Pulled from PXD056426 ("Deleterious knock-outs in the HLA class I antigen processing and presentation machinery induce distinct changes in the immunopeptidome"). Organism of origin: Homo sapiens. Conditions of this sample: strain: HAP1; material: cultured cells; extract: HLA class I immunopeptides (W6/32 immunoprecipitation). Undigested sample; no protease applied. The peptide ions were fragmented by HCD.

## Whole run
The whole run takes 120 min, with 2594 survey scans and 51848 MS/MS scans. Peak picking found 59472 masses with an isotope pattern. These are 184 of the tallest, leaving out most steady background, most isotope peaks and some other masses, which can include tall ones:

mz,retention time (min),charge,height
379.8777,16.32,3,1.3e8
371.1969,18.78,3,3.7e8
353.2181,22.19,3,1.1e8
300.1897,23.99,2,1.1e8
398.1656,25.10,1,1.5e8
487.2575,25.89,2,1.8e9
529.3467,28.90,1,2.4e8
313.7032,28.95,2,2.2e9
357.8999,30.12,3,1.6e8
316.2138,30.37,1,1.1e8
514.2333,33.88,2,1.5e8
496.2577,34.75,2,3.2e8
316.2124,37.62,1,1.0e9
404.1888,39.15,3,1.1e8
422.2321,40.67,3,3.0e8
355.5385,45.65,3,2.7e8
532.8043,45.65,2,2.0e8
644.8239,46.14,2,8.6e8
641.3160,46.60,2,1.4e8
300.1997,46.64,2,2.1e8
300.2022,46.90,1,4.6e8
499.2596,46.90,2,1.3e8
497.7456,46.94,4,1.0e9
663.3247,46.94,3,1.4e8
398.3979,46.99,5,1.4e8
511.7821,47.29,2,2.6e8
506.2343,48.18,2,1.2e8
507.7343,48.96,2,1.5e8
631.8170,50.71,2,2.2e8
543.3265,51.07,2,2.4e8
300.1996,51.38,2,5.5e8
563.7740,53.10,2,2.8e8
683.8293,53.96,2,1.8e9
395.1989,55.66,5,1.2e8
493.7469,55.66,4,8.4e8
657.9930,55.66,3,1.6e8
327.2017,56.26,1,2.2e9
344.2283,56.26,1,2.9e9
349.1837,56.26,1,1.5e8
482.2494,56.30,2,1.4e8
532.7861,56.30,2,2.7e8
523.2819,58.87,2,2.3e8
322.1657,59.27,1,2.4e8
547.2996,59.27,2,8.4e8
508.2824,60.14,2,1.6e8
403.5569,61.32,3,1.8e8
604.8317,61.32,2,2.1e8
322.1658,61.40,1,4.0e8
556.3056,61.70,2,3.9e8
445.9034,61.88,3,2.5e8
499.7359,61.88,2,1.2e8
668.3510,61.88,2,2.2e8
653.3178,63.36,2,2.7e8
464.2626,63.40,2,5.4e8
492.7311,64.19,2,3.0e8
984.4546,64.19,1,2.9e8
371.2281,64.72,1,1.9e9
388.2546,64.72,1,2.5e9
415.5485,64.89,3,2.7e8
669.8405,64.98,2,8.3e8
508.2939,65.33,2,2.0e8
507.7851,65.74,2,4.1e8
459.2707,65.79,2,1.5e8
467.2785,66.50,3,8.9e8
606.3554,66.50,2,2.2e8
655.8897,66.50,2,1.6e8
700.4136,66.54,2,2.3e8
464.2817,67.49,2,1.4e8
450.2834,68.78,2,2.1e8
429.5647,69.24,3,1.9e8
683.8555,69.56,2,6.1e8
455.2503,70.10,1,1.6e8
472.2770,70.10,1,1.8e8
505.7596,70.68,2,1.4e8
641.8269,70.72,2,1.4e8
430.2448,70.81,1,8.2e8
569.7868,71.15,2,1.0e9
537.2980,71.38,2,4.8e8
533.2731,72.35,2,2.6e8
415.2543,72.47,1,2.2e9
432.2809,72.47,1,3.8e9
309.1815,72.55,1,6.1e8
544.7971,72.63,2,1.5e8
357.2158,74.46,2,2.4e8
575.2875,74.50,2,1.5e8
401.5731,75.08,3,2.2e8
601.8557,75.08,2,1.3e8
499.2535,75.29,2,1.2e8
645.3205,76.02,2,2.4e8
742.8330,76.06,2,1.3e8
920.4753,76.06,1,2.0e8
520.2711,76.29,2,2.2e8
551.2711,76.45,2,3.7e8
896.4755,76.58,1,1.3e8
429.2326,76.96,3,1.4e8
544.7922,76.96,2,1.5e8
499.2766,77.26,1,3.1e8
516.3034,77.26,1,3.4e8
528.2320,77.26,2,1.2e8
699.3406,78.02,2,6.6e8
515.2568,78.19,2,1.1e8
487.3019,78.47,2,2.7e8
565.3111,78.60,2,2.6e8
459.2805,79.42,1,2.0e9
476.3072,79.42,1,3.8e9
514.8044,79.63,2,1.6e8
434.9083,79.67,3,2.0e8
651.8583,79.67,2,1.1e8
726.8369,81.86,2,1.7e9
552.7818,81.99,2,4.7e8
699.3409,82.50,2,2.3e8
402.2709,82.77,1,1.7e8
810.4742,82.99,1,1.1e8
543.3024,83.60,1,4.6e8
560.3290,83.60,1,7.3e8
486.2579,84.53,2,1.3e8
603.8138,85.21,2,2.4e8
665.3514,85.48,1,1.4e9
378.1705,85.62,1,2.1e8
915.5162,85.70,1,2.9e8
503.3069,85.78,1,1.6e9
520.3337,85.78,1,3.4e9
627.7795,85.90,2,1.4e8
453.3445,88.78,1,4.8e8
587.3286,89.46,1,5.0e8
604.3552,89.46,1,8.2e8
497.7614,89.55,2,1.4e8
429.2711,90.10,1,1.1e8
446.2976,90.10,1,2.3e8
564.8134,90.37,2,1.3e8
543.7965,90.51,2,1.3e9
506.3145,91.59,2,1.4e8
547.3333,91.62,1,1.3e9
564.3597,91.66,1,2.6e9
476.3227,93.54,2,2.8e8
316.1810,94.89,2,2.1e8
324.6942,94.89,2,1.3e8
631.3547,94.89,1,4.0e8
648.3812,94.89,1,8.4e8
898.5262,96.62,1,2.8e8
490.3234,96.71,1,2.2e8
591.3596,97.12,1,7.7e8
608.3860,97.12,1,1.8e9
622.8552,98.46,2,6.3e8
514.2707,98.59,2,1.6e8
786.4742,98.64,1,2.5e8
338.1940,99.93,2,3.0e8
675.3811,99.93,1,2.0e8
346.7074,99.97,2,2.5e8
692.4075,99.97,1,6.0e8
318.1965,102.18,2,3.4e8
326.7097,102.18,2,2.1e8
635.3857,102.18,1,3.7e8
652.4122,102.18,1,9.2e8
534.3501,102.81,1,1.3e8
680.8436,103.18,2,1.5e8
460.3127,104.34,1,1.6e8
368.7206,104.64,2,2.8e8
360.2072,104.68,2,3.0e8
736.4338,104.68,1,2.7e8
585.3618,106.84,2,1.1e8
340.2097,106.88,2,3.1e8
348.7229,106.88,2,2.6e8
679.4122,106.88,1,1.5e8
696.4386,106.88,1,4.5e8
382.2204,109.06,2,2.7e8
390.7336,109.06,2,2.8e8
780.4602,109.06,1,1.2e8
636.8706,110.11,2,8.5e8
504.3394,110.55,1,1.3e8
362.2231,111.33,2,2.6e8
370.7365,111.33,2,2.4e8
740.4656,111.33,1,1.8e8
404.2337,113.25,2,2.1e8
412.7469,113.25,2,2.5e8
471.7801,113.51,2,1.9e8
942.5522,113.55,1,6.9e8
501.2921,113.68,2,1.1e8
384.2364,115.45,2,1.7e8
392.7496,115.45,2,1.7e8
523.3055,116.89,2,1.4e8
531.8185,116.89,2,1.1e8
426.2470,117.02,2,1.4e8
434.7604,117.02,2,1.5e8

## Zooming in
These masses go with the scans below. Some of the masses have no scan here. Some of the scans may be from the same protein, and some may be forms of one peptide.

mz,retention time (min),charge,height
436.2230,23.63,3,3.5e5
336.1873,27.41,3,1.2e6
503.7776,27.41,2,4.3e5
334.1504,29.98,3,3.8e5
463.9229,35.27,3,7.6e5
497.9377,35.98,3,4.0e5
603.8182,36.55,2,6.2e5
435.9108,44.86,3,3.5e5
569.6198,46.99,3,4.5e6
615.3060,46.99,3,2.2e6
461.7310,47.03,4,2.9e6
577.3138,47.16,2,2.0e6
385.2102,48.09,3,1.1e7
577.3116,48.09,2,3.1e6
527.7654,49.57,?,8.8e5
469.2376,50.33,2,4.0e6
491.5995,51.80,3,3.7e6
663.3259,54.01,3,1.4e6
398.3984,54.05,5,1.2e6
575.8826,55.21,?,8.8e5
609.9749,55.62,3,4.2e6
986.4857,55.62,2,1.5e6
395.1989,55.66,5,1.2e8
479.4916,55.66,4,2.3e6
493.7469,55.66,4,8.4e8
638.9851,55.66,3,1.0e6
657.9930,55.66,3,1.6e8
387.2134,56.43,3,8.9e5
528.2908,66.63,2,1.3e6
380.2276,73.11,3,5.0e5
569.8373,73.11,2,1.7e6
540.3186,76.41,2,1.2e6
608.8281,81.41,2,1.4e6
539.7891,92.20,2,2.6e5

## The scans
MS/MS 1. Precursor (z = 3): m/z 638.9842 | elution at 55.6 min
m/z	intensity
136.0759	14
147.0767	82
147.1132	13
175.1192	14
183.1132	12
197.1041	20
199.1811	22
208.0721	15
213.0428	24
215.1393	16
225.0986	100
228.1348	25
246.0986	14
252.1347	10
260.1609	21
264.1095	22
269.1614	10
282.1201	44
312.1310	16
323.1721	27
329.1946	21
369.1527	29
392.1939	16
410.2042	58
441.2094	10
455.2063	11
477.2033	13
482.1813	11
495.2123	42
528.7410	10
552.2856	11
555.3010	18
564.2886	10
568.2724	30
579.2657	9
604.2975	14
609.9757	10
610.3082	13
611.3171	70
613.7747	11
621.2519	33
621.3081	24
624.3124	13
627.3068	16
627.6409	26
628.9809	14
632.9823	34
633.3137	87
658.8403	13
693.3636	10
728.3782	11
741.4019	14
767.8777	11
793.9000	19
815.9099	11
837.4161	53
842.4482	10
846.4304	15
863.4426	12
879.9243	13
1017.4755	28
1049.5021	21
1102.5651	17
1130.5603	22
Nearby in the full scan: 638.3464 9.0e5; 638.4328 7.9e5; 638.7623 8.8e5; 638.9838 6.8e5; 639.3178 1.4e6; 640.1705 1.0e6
ID: SHSMRYFFTSVSRPGR (prob. 90%)
Source protein: HLA class I histocompatibility antigen, A alpha chain (HLA-A, P04439)
Matched peaks:
Y immonium: 136.0759
y1+: 175.1192
a2+: 197.1041
b2+: 225.0986
b3+: 312.1310
y3+: 329.1946
b7++: 455.2063
b8++: 528.7410
y5-NH3+: 555.3010
y14+++: 564.2886
b9++: 579.2657
y15+++: 609.9757
y15+++ 13C: 610.3082
b10-H2O++: 613.7747
prec-H2O+++: 632.9823
prec-NH3+++: 633.3137
y11++: 658.8403
y12-NH3++: 728.3782
y7-NH3+: 741.4019
y13-NH3++: 793.9000
y14-NH3++: 837.4161
y8-NH3+: 842.4482

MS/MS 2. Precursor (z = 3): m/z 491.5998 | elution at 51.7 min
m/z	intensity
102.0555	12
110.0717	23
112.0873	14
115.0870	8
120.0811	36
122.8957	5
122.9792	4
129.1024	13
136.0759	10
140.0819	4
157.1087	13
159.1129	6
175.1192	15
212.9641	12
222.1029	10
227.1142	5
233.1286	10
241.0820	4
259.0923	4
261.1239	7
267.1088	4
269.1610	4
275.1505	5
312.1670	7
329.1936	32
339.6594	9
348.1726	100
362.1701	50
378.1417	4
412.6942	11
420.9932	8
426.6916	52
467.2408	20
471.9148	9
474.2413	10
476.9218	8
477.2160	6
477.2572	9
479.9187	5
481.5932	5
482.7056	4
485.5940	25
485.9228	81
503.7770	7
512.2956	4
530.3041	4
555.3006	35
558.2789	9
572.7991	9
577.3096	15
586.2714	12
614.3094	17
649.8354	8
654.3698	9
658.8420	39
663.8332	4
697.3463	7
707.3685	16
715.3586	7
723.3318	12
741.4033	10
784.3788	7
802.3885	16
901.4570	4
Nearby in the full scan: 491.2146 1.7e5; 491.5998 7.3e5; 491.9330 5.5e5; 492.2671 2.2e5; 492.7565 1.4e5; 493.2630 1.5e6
Relative to scan 1, the neutral mass is about 442.15 Da lighter. Recurring here: that scan's y1+, y3+ and y11++.
ID: RYFFTSVSRPGR (prob. 99%)
Source protein: HLA class I histocompatibility antigen, A alpha chain (HLA-A, P04439)
Matched peaks:
R-NH3 immonium: 112.0873
F immonium: 120.0811
Y immonium: 136.0759
y1-H2O+: 157.1087
y1+: 175.1192
y3-NH3+: 312.1670
y3+: 329.1936
b3+: 467.2408
prec-H2O+++: 485.5940
prec-NH3+++: 485.9228
y9++: 503.7770
y5-NH3+: 555.3006
b9++: 572.7991
y10++: 577.3096
b4+: 614.3094
b11++: 649.8354
y6-NH3+: 654.3698
y11++: 658.8420
b5-H2O+: 697.3463
b5+: 715.3586
y7-NH3+: 741.4033
b6-H2O+: 784.3788
b6+: 802.3885
b7+: 901.4570

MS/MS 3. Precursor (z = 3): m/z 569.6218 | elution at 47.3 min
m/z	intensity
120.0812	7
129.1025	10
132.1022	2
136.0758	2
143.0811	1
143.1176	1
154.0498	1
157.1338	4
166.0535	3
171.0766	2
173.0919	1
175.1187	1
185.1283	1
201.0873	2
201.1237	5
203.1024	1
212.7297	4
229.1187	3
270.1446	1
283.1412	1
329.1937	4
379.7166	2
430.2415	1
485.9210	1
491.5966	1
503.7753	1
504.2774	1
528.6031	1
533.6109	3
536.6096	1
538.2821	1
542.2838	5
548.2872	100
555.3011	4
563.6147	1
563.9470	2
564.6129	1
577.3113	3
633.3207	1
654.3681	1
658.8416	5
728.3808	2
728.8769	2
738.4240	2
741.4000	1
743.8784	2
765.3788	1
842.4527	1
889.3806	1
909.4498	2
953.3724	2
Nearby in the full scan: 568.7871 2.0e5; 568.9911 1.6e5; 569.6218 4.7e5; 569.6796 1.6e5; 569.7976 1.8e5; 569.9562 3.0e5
Compared with scan 1, this peptide measures about 208.09 Da lighter. Shared peaks include scan 1's y1+, y3+ and y11++.
ID: SM(ox)RYFFTSVSRPGR (prob. 99%)
Source protein: HLA class I histocompatibility antigen, A alpha chain (HLA-A, P04439)
Matched peaks:
F immonium: 120.0812
Y immonium: 136.0758
b2-CH4SO+: 171.0766
y1+: 175.1187
y3+: 329.1937
y7++: 379.7166
y8++: 430.2415
y12+++: 491.5966
y9++: 503.7753
y9++ 13C: 504.2774
prec-CH4SO+++: 548.2872
y5-NH3+: 555.3011
prec-H2O+++: 563.6147
prec-NH3+++: 563.9470
y10++: 577.3113
y6-NH3+: 654.3681
y11++: 658.8416
y12-NH3++: 728.3808
y12-NH3++ 13C: 728.8769
y7-NH3+: 741.4000
y8-NH3+: 842.4527

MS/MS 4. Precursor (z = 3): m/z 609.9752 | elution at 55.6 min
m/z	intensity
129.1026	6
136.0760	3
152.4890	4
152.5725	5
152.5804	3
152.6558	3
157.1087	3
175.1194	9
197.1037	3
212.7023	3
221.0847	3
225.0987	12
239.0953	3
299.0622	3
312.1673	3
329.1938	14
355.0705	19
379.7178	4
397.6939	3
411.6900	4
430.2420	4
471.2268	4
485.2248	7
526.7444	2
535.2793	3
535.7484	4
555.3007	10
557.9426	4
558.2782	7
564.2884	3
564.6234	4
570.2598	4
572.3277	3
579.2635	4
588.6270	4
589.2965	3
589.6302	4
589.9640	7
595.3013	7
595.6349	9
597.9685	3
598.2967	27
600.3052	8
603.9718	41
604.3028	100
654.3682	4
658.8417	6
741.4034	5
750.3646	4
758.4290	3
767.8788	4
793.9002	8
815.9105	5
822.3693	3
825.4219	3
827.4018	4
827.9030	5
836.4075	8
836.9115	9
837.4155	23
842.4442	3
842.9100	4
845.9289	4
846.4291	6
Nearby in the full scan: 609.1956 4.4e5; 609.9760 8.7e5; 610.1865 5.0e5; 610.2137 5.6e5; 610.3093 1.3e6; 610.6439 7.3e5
Against scan 1, the neutral mass is about 87.03 Da lighter. The peaks in common include scan 1's y1+, y3+, y11++ and y14+++. Shifted by that mass, divided by the ion's charge: scan 1's b3+ to 225.0987 (b2+ here), b7++ to 411.6900 (b6++ here), b8++ to 485.2248 (b7++ here), b9++ to 535.7484 (b8++ here).
ID: HSMRYFFTSVSRPGR (prob. 99%)
Source protein: HLA class I histocompatibility antigen, A alpha chain (HLA-A, P04439)
Matched peaks:
Y immonium: 136.0760
y1-H2O+: 157.1087
y1+: 175.1194
a2+: 197.1037
b2+: 225.0987
y3-NH3+: 312.1673
y3+: 329.1938
y7++: 379.7178
b6++: 411.6900
y8++: 430.2420
b7++: 485.2248
b8-H2O++: 526.7444
y13+++: 535.2793
b8++: 535.7484
y5-NH3+: 555.3007
y14+++: 564.2884
y14+++ 13C: 564.6234
b9-H2O++: 570.2598
y5+: 572.3277
b9++: 579.2635
prec-H2O+++: 603.9718
prec-NH3+++: 604.3028
y6-NH3+: 654.3682
y11++: 658.8417
y7-NH3+: 741.4034
b12++: 750.3646
y7+: 758.4290
y13-NH3++: 793.9002
b6+: 822.3693
b14++: 827.4018
b14++ 13C: 827.9030
y14-NH3++: 837.4155
y8-NH3+: 842.4442
y14++: 845.9289
y14++ 13C: 846.4291

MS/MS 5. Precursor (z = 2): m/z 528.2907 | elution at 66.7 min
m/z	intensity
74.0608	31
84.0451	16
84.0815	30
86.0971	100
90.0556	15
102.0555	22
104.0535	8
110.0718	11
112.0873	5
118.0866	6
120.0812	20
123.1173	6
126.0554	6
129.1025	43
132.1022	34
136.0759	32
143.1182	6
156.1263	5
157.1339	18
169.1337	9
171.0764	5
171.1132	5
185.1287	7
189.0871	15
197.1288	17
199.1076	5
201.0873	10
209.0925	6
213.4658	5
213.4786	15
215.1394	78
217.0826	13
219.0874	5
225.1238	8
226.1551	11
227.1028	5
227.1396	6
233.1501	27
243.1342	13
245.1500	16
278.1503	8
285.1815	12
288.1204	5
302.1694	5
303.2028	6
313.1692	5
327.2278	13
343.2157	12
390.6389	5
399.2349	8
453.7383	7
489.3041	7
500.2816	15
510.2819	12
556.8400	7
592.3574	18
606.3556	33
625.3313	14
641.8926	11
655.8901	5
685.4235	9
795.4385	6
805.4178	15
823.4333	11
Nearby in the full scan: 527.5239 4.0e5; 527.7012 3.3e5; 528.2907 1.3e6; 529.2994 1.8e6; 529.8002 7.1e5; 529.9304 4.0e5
ID: not identified

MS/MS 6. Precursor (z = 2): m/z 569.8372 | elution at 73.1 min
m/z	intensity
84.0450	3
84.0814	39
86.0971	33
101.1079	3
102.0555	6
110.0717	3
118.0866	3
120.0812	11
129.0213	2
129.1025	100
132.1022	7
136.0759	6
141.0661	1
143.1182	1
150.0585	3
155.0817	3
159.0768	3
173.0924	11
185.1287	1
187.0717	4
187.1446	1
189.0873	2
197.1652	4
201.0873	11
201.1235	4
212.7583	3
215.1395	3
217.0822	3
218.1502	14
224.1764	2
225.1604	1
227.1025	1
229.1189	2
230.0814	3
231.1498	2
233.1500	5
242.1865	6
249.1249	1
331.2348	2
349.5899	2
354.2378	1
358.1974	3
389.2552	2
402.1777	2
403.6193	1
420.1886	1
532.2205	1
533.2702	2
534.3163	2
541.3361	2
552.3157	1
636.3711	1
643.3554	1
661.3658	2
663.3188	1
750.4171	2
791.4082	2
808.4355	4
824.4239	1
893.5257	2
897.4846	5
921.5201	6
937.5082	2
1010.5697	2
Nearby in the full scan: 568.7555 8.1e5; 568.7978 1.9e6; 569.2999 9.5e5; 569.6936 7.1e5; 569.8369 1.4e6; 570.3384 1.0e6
ID: KLFNGTFLKA (prob. 99%)
Source protein: Vacuolar fusion protein CCZ1 homolog (CCZ1, P86791)
Matched peaks:
K-NH3 immonium: 84.0814
L/I immonium: 86.0971
a1+: 101.1079
F immonium: 120.0812
y2-NH3+: 201.1235
y2+: 218.1502
b2-H2O+: 224.1764
b2-NH3+: 225.1604
b2+: 242.1865
y3+: 331.2348
b3+: 389.2552
internal-FNGT: 420.1886
y6+: 636.3711
b6-H2O+: 643.3554
b6+: 661.3658
y7+: 750.4171
b7-NH3+: 791.4082
b7+: 808.4355
a8+: 893.5257
y8+: 897.4846
b8+: 921.5201
y9+: 1010.5697

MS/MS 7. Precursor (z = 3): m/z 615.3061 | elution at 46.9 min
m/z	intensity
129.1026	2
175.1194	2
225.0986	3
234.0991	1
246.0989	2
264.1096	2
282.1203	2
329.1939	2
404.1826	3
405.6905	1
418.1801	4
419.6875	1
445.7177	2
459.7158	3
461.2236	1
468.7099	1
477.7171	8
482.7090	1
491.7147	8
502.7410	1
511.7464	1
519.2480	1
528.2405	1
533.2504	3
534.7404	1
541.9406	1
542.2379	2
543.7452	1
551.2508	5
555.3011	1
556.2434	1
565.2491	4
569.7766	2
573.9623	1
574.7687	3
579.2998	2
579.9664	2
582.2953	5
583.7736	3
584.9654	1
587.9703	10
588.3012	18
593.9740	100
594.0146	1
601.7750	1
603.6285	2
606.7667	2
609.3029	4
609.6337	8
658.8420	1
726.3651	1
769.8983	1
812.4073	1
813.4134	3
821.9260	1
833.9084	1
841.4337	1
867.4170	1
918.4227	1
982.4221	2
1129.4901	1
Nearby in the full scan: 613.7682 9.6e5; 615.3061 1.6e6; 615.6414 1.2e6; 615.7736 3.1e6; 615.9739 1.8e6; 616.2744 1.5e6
Compared with scan 4, this peptide measures about 15.99 Da heavier. Recurring here: that scan's b2+, y1+, y3+ and y11++. Shifted by that mass, divided by the ion's charge: that scan's b6++ to 419.6875, b8++ to 543.7452.
ID: HSM(ox)RYFFTSVSRPGR (prob. 90%)
Source protein: HLA class I histocompatibility antigen, A alpha chain (HLA-A, P04439)
Matched peaks:
y1+: 175.1194
b2+: 225.0986
y3+: 329.1939
b6++: 419.6875
b4+: 528.2405
b8-H2O++: 534.7404
b8++: 543.7452
y5-NH3+: 555.3011
prec-CH4SO+++: 593.9740
prec-H2O+++: 609.3029
prec-NH3+++: 609.6337
y11++: 658.8420

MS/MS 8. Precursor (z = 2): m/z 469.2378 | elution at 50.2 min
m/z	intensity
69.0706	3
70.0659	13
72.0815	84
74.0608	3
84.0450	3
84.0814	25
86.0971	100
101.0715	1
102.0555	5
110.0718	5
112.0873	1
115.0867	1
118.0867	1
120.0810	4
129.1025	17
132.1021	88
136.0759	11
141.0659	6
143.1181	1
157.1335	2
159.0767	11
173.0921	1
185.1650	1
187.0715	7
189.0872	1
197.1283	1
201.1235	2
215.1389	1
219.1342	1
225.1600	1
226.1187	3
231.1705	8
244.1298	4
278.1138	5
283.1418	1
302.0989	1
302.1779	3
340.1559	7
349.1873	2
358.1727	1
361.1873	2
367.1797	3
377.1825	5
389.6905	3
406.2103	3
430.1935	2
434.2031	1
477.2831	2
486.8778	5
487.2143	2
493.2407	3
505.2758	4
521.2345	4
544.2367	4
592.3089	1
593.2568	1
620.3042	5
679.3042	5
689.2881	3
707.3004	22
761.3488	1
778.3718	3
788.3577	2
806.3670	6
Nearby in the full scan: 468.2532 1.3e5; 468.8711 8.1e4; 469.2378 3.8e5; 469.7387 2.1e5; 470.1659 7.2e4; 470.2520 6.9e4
ID: GEDKGGYVI (prob. 99%)
Source protein: Phenylalanine--tRNA ligase beta subunit (FARSB, Q9NSD9)
Matched peaks:
V immonium: 72.0815
E-H2O immonium: 84.0450
K-NH3 immonium: 84.0814
L/I immonium: 86.0971
E immonium: 102.0555
y1+: 132.1021
Y immonium: 136.0759
a2+: 159.0767
b2+: 187.0715
y2+: 231.1705
internal-DK: 244.1298
internal-GGY: 278.1138
b3+: 302.0989
internal-DKGG: 358.1727
internal-GGYV: 377.1825
internal-KGGY: 406.2103
b4+: 430.1935
b5+: 487.2143
b6+: 544.2367
a7+: 679.3042
b7-H2O+: 689.2881
b7+: 707.3004
a8+: 778.3718
b8-H2O+: 788.3577
b8+: 806.3670

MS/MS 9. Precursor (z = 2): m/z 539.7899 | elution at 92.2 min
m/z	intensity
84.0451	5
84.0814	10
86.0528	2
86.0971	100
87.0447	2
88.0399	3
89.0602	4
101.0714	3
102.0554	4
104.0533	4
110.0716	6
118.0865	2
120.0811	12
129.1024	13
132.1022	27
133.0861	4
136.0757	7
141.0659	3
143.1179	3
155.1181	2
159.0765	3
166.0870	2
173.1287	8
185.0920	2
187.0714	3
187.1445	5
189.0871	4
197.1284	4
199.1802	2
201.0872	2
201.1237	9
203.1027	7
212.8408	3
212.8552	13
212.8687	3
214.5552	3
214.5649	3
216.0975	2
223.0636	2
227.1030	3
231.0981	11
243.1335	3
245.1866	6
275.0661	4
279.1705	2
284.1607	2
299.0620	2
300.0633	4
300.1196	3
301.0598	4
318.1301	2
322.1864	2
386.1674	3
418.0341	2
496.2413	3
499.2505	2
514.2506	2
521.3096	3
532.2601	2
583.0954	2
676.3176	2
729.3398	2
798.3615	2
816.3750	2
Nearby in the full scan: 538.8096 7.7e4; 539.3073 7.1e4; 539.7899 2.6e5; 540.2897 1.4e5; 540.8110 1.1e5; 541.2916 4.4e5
ID: TESLTSGASLL (prob. 99%)
Source protein: Nuclear factor NF-kappa-B p105 subunit (NFKB1, P19838)
Matched peaks:
E-H2O immonium: 84.0451
L/I immonium: 86.0971
E immonium: 102.0554
y1+: 132.1022
internal-AS-H2O: 141.0659
internal-AS: 159.0765
internal-SL-CO: 173.1287
internal-TS: 189.0871
internal-SL: 201.1237
a2+: 203.1027
internal-SGA: 216.0975
b2+: 231.0981
y2+: 245.1866
b3-H2O+: 300.1196
b3+: 318.1301
b5-H2O+: 514.2506
b5+: 532.2601
b7+: 676.3176
b8-H2O+: 729.3398
b9-H2O+: 816.3750

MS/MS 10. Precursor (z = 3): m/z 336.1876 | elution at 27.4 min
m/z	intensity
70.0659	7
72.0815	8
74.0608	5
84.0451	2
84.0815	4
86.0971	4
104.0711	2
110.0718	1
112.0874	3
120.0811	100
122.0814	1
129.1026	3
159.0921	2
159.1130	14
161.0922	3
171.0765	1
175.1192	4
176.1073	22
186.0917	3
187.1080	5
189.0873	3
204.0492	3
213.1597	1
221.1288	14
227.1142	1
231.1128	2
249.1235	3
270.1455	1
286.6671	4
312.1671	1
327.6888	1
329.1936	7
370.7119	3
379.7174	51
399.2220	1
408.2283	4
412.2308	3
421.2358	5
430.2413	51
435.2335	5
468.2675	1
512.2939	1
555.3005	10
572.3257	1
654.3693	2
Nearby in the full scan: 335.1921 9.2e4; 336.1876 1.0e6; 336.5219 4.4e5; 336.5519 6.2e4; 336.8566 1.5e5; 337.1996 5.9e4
Against scan 2, this peptide measures about 466.24 Da lighter. Recurring here: scan 2's y1+ and y3+. Shifted by that mass: scan 2's b5+ to 249.1235 (b2+ here).
ID: FTSVSRPGR (prob. 99%)
Source protein: HLA class I histocompatibility antigen, A alpha chain (HLA-A, P04439)
Matched peaks:
P immonium: 70.0659
V immonium: 72.0815
T immonium: 74.0608
R-NH3 immonium: 112.0874
F immonium: 120.0811
internal-SV-CO: 159.1130
internal-TS-CO: 161.0922
internal-TS-H2O: 171.0765
y1+: 175.1192
internal-SV: 187.1080
internal-TS: 189.0873
a2+: 221.1288
b2-H2O+: 231.1128
b2+: 249.1235
y5++: 286.6671
y3-NH3+: 312.1671
y6-NH3++: 327.6888
y3+: 329.1936
y7-H2O++: 370.7119
y7++: 379.7174
y8-H2O++: 421.2358
y8++: 430.2413
y4-NH3+: 468.2675
y5-NH3+: 555.3005
y5+: 572.3257
y6-NH3+: 654.3693

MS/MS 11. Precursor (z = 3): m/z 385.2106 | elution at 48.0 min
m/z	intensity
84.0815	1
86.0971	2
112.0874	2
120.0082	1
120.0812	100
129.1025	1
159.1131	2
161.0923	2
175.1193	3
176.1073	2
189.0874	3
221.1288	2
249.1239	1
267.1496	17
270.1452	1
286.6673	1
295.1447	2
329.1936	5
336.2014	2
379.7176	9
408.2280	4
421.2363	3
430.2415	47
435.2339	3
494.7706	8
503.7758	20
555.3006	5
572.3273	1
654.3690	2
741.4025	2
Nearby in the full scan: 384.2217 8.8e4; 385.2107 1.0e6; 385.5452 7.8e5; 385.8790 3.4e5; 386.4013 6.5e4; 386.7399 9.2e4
Compared with scan 10, the neutral mass is about 147.07 Da heavier. Recurring here: that scan's y1+, y3+, y5+, y5++, y7++ and y8++.
ID: FFTSVSRPGR (prob. 99%)
Source protein: HLA class I histocompatibility antigen, A alpha chain (HLA-A, P04439)
Matched peaks:
R-NH3 immonium: 112.0874
F immonium: 120.0812
internal-TS-CO: 161.0923
y1+: 175.1193
internal-TS: 189.0874
internal-FT-CO: 221.1288
internal-FT: 249.1239
a2+: 267.1496
y5++: 286.6673
b2+: 295.1447
y3+: 329.1936
y6++: 336.2014
y7++: 379.7176
y8-H2O++: 421.2363
y8++: 430.2415
y9-H2O++: 494.7706
y9++: 503.7758
y5-NH3+: 555.3006
y5+: 572.3273
y6-NH3+: 654.3690
y7-NH3+: 741.4025

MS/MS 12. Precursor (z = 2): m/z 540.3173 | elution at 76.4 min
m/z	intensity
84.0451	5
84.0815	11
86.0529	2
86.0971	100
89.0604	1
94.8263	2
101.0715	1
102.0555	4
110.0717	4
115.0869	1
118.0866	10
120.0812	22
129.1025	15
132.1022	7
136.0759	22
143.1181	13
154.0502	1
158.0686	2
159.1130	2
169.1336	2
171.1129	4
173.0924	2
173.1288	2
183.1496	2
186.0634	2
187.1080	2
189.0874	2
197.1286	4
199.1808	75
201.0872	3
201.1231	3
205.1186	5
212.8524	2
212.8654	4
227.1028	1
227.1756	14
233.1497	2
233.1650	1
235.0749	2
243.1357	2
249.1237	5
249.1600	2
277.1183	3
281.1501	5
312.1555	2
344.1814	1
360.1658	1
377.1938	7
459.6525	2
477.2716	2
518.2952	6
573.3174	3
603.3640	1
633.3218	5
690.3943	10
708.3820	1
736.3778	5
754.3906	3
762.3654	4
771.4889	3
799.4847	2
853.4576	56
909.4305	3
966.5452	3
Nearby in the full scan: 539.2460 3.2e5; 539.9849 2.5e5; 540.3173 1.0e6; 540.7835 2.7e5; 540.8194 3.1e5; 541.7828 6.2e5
ID: LIYGRPVYV (prob. 99%)
Source protein: Polyphosphoinositide phosphatase (FIG4, Q92562)
Matched peaks:
L/I immonium: 86.0971
y1+: 118.0866
Y immonium: 136.0759
internal-PV-CO: 169.1336
internal-PV: 197.1286
a2+: 199.1808
b2+: 227.1756
y2+: 281.1501
internal-YGR: 377.1938
y4+: 477.2716
b5+: 603.3640
y6+: 690.3943
a7+: 771.4889
b7+: 799.4847
y7+: 853.4576
y8+: 966.5452

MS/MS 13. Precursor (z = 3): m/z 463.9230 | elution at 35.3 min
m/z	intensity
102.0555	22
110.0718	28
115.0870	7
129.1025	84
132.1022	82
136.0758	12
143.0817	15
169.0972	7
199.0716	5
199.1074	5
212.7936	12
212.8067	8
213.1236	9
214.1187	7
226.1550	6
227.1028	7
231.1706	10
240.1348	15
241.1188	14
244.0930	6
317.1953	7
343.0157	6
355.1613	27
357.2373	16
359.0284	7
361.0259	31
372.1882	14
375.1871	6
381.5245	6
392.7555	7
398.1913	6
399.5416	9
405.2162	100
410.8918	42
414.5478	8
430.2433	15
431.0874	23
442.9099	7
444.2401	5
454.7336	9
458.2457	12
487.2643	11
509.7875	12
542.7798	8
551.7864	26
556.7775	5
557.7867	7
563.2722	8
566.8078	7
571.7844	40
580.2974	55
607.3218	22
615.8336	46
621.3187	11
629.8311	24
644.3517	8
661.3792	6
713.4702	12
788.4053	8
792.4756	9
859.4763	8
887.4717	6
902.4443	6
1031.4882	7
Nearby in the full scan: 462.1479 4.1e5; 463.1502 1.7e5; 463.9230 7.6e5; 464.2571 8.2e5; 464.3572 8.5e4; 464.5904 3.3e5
ID: KENPEKRYNVL (prob. 99%)
Source protein: Heterogeneous nuclear ribonucleoprotein U-like protein 2 (HNRNPUL2, Q1KMD3)
Matched peaks:
E immonium: 102.0555
y1+: 132.1022
Y immonium: 136.0758
y2+: 231.1706
b2-H2O+: 240.1348
b2-NH3+: 241.1188
b3-NH3+: 355.1613
b3+: 372.1882
prec-NH3+++: 458.2457
y8++: 509.7875
y9++: 566.8078
b9-NH3++: 571.7844
b9++: 580.2974
b10-NH3++: 621.3187
b10++: 629.8311
internal-PEKRYN: 788.4053
y6+: 792.4756

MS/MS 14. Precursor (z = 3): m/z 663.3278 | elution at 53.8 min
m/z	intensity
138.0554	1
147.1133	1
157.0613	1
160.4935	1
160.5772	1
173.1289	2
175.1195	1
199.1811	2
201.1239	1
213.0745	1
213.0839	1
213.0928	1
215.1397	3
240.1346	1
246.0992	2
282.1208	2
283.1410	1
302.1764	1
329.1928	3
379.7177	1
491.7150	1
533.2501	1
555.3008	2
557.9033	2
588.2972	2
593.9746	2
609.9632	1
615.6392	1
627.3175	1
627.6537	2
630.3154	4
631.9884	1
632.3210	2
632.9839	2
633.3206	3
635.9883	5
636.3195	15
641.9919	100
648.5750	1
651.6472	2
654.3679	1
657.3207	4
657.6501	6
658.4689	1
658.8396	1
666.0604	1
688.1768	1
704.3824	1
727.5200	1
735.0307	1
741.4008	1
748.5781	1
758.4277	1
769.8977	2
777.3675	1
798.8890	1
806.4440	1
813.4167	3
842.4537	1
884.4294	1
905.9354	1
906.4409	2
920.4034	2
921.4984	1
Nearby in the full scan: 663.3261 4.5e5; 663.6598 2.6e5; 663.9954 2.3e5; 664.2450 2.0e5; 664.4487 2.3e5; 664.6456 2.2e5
Compared with scan 7, the neutral mass is about 144.07 Da heavier. Recurring here: that scan's y1+, y3+ and y11++. Shifted by that mass, divided by the ion's charge: that scan's b6++ to 491.7150 (b8++ here).
ID: GSHSM(ox)RYFFTSVSRPGR (prob. 90%)
Source protein: HLA class I histocompatibility antigen, A alpha chain (HLA-A, P04439)
Matched peaks:
y1+: 175.1195
b3+: 282.1208
y3+: 329.1928
y7++: 379.7177
b8++: 491.7150
y5-NH3+: 555.3008
prec-CH4SO+++: 641.9919
y6-NH3+: 654.3679
prec-H2O+++: 657.3207
prec-NH3+++: 657.6501
y11++: 658.8396
y7-NH3+: 741.4008
y7+: 758.4277
y8-NH3+: 842.4537

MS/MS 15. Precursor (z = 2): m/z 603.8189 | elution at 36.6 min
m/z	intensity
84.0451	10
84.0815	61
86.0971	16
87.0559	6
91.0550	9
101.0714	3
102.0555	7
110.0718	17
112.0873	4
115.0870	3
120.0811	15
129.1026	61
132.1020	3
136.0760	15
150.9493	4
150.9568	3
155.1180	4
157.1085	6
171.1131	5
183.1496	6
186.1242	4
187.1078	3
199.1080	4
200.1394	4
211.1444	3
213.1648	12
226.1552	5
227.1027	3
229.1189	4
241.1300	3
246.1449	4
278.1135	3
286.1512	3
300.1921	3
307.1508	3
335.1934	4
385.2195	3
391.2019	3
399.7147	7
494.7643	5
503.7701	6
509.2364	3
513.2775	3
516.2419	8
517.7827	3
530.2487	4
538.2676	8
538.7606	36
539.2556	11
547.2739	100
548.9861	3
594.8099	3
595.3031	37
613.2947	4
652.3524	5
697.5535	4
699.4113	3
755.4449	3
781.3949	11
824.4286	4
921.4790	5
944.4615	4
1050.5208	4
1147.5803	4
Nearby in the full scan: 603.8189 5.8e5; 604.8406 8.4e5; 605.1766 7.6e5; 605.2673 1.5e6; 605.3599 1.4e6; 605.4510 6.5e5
ID: REVQREYNL (prob. 99%)
Source protein: FAS-associated factor 1 (FAF1, Q9UNN5)
Matched peaks:
E-H2O immonium: 84.0451
L/I immonium: 86.0971
N immonium: 87.0559
Q immonium: 101.0714
E immonium: 102.0555
R-NH3 immonium: 112.0873
y1+: 132.1020
Y immonium: 136.0760
y2-NH3+: 229.1189
y2+: 246.1449
b2+: 286.1512
b5++: 335.1934
b3+: 385.2195
b6-NH3++: 391.2019
b6++: 399.7147
b4+: 513.2775
b8++: 538.2676
prec-H2O++: 594.8099
prec-NH3++: 595.3031
b5-NH3+: 652.3524
b6-NH3+: 781.3949
y7+: 921.4790
b7-NH3+: 944.4615
y8+: 1050.5208

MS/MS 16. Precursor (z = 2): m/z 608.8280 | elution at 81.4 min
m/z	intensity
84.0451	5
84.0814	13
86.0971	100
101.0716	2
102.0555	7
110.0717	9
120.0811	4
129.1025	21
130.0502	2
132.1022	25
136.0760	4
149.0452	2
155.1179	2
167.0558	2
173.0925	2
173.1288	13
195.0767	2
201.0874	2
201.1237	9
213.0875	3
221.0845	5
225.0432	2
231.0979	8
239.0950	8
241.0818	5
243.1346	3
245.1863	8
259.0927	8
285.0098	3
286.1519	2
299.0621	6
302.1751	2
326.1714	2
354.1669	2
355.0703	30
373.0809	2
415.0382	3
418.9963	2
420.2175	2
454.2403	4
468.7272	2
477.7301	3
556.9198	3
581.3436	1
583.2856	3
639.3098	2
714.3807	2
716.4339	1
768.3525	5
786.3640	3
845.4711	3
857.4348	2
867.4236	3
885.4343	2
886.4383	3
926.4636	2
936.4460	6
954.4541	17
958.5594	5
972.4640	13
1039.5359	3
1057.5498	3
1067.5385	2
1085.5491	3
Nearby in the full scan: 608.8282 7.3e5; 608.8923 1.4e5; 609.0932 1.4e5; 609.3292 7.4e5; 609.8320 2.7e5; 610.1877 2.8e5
ID: EEIEREVSIL (prob. 99%)
Source protein: Death-associated protein kinase 2 (DAPK2, Q9UIK4)
Matched peaks:
E-H2O immonium: 84.0451
L/I immonium: 86.0971
a1+: 102.0555
y1+: 132.1022
internal-SI-CO: 173.1288
internal-SI: 201.1237
a2+: 231.0979
b2-H2O+: 241.0818
internal-EI: 243.1346
y2+: 245.1863
b2+: 259.0927
internal-ER: 286.1519
b3-H2O+: 354.1669
b8-H2O++: 477.7301
b5-H2O+: 639.3098
y6+: 716.4339
b6-H2O+: 768.3525
b6+: 786.3640
y7+: 845.4711
a7+: 857.4348
b7-H2O+: 867.4236
b7+: 885.4343
b7+ 13C: 886.4383
b8-H2O+: 954.4541
y8+: 958.5594
b8+: 972.4640
a9+: 1057.5498
b9-H2O+: 1067.5385
b9+: 1085.5491

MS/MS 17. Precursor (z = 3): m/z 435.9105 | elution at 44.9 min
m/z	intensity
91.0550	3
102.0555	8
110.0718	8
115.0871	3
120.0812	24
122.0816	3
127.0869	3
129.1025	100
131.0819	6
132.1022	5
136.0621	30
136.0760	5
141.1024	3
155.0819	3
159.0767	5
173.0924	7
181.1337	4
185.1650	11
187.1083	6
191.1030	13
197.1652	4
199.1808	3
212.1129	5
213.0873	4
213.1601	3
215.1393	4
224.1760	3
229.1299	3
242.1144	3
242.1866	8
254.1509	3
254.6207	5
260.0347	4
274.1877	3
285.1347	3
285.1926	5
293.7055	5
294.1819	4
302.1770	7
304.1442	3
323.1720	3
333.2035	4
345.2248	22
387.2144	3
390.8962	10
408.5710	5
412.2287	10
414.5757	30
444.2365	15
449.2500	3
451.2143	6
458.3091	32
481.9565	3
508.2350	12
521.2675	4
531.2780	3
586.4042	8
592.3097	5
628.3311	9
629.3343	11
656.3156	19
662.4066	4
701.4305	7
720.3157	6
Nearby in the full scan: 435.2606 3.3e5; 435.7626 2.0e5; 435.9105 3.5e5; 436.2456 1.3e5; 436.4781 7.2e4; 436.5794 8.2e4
ID: RM(ox)FGPDKLVRA (prob. 99%)
Source protein: DNA repair protein XRCC1 (XRCC1, P18887)
Matched peaks:
F immonium: 120.0812
y2-NH3+: 229.1299
b4++: 254.6207
y5-NH3++: 285.1926
y5++: 293.7055
b2+: 304.1442
y3+: 345.2248
b3-CH4SO+: 387.2144
prec-CH4SO+++: 414.5757
b4-CH4SO+: 444.2365
b3+: 451.2143
y4+: 458.3091
b4+: 508.2350
y5+: 586.4042
b6-CH4SO+: 656.3156
y6+: 701.4305
b6+: 720.3157

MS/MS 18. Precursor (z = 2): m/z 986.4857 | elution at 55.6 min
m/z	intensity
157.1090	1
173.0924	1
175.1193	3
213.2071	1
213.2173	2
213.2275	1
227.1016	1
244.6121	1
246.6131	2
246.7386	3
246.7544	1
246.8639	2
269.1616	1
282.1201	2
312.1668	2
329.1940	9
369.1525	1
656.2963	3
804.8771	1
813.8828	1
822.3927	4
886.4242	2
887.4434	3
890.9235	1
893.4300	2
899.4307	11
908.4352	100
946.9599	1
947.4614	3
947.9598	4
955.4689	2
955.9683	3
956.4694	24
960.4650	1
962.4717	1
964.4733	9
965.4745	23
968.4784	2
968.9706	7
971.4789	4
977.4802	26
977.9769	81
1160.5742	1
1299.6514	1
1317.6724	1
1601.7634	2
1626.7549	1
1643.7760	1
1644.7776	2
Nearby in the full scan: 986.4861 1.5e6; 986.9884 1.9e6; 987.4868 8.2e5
Compared with scan 14, this peptide measures about 16.00 Da lighter. Shared peaks include that scan's b3+, y1+ and y3+.
ID: GSHSMRYFFTSVSRPGR (prob. 90%)
Source protein: HLA class I histocompatibility antigen, A alpha chain (HLA-A, P04439)
Matched peaks:
y1-H2O+: 157.1090
y1+: 175.1193
b3+: 282.1201
y3-NH3+: 312.1668
y3+: 329.1940
b4+: 369.1525
b6+: 656.2963
b14-NH3++: 813.8828
b14++: 822.3927
b16-NH3++: 890.9235
b16++: 899.4307
prec-H2O++: 977.4802
prec-NH3++: 977.9769
y11-NH3+: 1299.6514
b14-NH3+: 1626.7549
b14+: 1643.7760
b14+ 13C: 1644.7776

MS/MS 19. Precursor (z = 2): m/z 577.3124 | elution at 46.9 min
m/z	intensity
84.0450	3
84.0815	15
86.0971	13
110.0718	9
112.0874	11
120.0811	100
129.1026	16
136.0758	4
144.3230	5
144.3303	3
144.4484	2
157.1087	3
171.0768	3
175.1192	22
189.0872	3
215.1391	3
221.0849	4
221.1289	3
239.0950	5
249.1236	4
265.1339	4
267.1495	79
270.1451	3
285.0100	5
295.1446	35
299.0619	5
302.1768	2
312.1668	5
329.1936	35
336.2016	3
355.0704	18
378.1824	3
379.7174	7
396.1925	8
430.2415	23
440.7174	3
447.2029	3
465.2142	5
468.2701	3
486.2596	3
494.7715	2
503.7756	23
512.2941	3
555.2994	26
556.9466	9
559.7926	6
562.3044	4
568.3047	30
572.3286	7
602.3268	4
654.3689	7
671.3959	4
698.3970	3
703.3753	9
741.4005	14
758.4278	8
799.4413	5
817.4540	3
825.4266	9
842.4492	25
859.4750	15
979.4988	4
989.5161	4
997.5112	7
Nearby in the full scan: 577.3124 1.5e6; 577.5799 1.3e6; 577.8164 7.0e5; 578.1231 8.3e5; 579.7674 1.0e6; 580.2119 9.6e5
The same neutral mass as scan 11, in a different charge state. Recurring here: that scan's b2+, y1+, y3+, y5+, y6++, y7++, y8++ and y9++.
ID: FFTSVSRPGR (prob. 99%)
Source protein: HLA class I histocompatibility antigen, A alpha chain (HLA-A, P04439)
Matched peaks:
R-NH3 immonium: 112.0874
F immonium: 120.0811
y1-H2O+: 157.1087
internal-TS-H2O: 171.0768
y1+: 175.1192
internal-TS: 189.0872
internal-FT-CO: 221.1289
internal-FT: 249.1236
a2+: 267.1495
b2+: 295.1446
y3-NH3+: 312.1668
y3+: 329.1936
y6++: 336.2016
b3-H2O+: 378.1824
y7++: 379.7174
b3+: 396.1925
y8++: 430.2415
b4-H2O+: 465.2142
y4-NH3+: 468.2701
y9-H2O++: 494.7715
y9++: 503.7756
y5-NH3+: 555.2994
prec-H2O++: 568.3047
y5+: 572.3286
y6-NH3+: 654.3689
y6+: 671.3959
y7-NH3+: 741.4005
y7+: 758.4278
b7+: 825.4266
y8-NH3+: 842.4492
y8+: 859.4750
b9+: 979.4988
y9-NH3+: 989.5161

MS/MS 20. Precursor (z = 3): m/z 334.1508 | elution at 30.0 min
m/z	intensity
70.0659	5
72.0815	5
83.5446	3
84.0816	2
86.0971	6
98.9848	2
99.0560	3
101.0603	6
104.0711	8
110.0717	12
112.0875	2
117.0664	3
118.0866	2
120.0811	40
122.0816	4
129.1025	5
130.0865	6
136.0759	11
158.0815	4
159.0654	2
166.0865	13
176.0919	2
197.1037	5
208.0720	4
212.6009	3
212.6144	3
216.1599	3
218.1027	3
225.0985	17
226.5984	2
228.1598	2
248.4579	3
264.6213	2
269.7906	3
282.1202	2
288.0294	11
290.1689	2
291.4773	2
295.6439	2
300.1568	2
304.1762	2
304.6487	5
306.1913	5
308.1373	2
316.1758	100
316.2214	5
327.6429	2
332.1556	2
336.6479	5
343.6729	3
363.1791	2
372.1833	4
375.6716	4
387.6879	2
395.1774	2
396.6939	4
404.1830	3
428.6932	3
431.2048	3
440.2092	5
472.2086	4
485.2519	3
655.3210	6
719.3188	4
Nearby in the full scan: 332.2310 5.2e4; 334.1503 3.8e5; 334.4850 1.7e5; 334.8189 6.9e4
ID: GSHSM(ox)RYF (prob. 95%)
Source protein: HLA class I histocompatibility antigen, A alpha chain (HLA-A, P04439) (or a close relative)
Matched peaks:
H immonium: 110.0717
R-NH3 immonium: 112.0875
a2+: 117.0664
F immonium: 120.0811
Y immonium: 136.0759
y1+: 166.0865
b3+: 282.1202
y4-NH3++: 308.1373
b6-H2O++: 327.6429
b6++: 336.6479
y6-CH4SO++: 396.6939
y6++: 428.6932
y7-CH4SO++: 440.2092
y7++: 472.2086
y3+: 485.2519
y5-CH4SO+: 655.3210
y5+: 719.3188

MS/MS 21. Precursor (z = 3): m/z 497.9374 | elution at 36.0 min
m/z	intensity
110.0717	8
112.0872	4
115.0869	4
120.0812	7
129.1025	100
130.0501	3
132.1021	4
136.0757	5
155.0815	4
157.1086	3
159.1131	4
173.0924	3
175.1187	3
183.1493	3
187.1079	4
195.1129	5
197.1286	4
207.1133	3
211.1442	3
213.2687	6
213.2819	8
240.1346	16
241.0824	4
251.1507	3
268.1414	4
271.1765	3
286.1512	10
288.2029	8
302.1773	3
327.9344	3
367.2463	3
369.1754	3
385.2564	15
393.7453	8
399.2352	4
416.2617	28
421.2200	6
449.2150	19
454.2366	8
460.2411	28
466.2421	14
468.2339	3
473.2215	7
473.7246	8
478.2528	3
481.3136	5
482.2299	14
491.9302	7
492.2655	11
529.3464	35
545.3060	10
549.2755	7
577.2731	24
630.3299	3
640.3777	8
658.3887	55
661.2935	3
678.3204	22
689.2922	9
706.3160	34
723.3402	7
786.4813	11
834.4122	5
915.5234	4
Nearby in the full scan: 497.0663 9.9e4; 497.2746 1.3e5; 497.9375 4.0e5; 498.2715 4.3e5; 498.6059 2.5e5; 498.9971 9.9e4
ID: REYQEKEIQRL (prob. 99%)
Source protein: TNFAIP3-interacting protein 1 (TNIP1, Q15025)
Matched peaks:
R-NH3 immonium: 112.0872
y1+: 132.1021
Y immonium: 136.0757
b2-H2O+: 268.1414
y2-NH3+: 271.1765
b2+: 286.1512
y2+: 288.2029
y6++: 393.7453
y3-NH3+: 399.2352
y3+: 416.2617
a3+: 421.2200
b3+: 449.2150
b7-H2O++: 473.2215
b7-H2O++ 13C: 473.7246
b7++: 482.2299
prec-H2O+++: 491.9302
prec-NH3+++: 492.2655
y4+: 529.3464
a4+: 549.2755
b4+: 577.2731
y5-H2O+: 640.3777
y5+: 658.3887
a5+: 678.3204
b5-NH3+: 689.2922
b5+: 706.3160
y6+: 786.4813
b6+: 834.4122
y7+: 915.5234

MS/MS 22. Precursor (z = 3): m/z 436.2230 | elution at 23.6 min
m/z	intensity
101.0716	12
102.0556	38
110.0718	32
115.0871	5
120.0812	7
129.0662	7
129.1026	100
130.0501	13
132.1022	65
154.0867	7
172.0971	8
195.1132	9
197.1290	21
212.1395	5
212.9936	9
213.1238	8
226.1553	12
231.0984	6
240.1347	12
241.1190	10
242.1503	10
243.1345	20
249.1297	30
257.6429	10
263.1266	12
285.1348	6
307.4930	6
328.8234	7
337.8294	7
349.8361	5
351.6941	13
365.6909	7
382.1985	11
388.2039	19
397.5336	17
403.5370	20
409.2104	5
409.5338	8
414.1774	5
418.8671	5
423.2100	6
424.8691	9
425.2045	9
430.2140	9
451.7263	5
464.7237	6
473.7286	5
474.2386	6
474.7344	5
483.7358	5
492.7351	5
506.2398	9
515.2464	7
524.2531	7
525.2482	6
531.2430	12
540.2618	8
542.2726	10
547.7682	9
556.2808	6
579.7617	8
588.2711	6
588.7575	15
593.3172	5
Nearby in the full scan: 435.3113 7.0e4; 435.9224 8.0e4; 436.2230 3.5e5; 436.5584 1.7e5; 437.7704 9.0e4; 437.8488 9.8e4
ID: KEFHM(ox)KTEQL (prob. 99%)
Source protein: Vasculin-like protein 1 (GPBP1L1, Q9HC44)
Matched peaks:
Q immonium: 101.0716
E immonium: 102.0556
H immonium: 110.0718
F immonium: 120.0812
y1+: 132.1022
b2-H2O+: 240.1347
b2-NH3+: 241.1190
y2-H2O+: 242.1503
y2-NH3+: 243.1345
b4-NH3++: 263.1266
b6++: 409.2104
internal-EFH: 414.1774
prec-H2O+++: 430.2140
y7++: 451.7263
b8-H2O++: 515.2464
b8++: 524.2531
y8++: 525.2482
b4+: 542.2726
b9-NH3++: 579.7617
b9++: 588.2711

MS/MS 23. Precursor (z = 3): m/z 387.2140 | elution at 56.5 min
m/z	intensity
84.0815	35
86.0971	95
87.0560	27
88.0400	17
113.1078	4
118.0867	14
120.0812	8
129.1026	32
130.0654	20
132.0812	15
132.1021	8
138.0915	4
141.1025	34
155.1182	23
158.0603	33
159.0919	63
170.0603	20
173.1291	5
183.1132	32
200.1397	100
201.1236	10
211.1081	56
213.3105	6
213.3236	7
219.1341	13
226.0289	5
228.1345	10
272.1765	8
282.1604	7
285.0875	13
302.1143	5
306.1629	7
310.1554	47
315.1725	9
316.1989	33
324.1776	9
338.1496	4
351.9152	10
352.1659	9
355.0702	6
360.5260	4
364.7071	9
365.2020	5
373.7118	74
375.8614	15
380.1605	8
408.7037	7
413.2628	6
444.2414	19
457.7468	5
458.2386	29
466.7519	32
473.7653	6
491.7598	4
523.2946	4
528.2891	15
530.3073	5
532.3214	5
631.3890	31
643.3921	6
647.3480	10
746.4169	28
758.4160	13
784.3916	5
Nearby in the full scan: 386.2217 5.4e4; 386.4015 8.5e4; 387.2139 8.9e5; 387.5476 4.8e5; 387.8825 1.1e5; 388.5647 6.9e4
ID: NLWDGARKTV (prob. 99%)
Source protein: DGAT1/2-independent enzyme synthesizing storage lipids (TMEM68, Q96MH6)
Matched peaks:
K-NH3 immonium: 84.0815
L/I immonium: 86.0971
a1+: 87.0560
D immonium: 88.0400
y1+: 118.0867
W immonium: 159.0919
a2+: 200.1397
y2-H2O+: 201.1236
b2-NH3+: 211.1081
y2+: 219.1341
b2+: 228.1345
internal-WD: 302.1143
y6++: 316.1989
y7-H2O++: 364.7071
y7-NH3++: 365.2020
y7++: 373.7118
internal-GARK: 413.2628
y8-H2O++: 457.7468
y8-NH3++: 458.2386
y8++: 466.7519
y9++: 523.2946
y6+: 631.3890
y7+: 746.4169

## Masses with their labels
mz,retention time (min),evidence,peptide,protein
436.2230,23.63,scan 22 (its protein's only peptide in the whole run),KEFHM(ox)KTEQL,GPBP1L1 (rests on one peptide)
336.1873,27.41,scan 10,FTSVSRPGR,HLA-A
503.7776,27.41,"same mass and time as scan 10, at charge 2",FTSVSRPGR,HLA-A
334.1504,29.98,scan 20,GSHSM(ox)RYF,HLA-A (or a close relative)
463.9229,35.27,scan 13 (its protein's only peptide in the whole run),KENPEKRYNVL,HNRNPUL2 (rests on one peptide)
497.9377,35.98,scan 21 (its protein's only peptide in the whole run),REYQEKEIQRL,TNIP1 (rests on one peptide)
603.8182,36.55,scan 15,REVQREYNL,FAF1
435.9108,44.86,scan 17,RM(ox)FGPDKLVRA,XRCC1
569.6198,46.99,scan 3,SM(ox)RYFFTSVSRPGR,HLA-A
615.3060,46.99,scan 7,HSM(ox)RYFFTSVSRPGR,HLA-A
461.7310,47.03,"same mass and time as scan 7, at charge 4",HSM(ox)RYFFTSVSRPGR,HLA-A
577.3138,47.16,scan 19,FFTSVSRPGR,HLA-A
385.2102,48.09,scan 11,FFTSVSRPGR,HLA-A
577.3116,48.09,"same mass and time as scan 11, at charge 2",FFTSVSRPGR,HLA-A
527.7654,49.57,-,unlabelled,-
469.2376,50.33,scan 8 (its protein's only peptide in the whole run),GEDKGGYVI,FARSB (rests on one peptide)
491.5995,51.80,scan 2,RYFFTSVSRPGR,HLA-A
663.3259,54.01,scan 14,GSHSM(ox)RYFFTSVSRPGR,HLA-A
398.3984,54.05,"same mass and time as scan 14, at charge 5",GSHSM(ox)RYFFTSVSRPGR,HLA-A
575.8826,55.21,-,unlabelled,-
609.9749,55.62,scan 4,HSMRYFFTSVSRPGR,HLA-A
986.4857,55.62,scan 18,GSHSMRYFFTSVSRPGR,HLA-A
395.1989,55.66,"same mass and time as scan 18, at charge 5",GSHSMRYFFTSVSRPGR,HLA-A
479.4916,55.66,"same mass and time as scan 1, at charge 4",SHSMRYFFTSVSRPGR,HLA-A
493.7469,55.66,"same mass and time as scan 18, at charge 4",GSHSMRYFFTSVSRPGR,HLA-A
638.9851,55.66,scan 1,SHSMRYFFTSVSRPGR,HLA-A
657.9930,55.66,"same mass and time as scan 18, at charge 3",GSHSMRYFFTSVSRPGR,HLA-A
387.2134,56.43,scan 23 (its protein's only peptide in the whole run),NLWDGARKTV,TMEM68 (rests on one peptide)
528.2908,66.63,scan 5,unlabelled,-
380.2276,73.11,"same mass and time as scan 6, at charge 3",KLFNGTFLKA,CCZ1
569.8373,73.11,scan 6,KLFNGTFLKA,CCZ1
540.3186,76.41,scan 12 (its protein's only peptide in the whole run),LIYGRPVYV,FIG4 (rests on one peptide)
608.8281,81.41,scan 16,EEIEREVSIL,DAPK2
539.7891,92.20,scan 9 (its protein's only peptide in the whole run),TESLTSGASLL,NFKB1 (rests on one peptide)

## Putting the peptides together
- Scans 1, 2, 3, 4, 7, 10, 11, 14, 18, 19 and 20: 8 peptides of HLA class I histocompatibility antigen, A alpha chain (HLA-A, P04439). These scans cover residues 25-41 of its 365 residues. 1 of the peptides could also come from a close relative.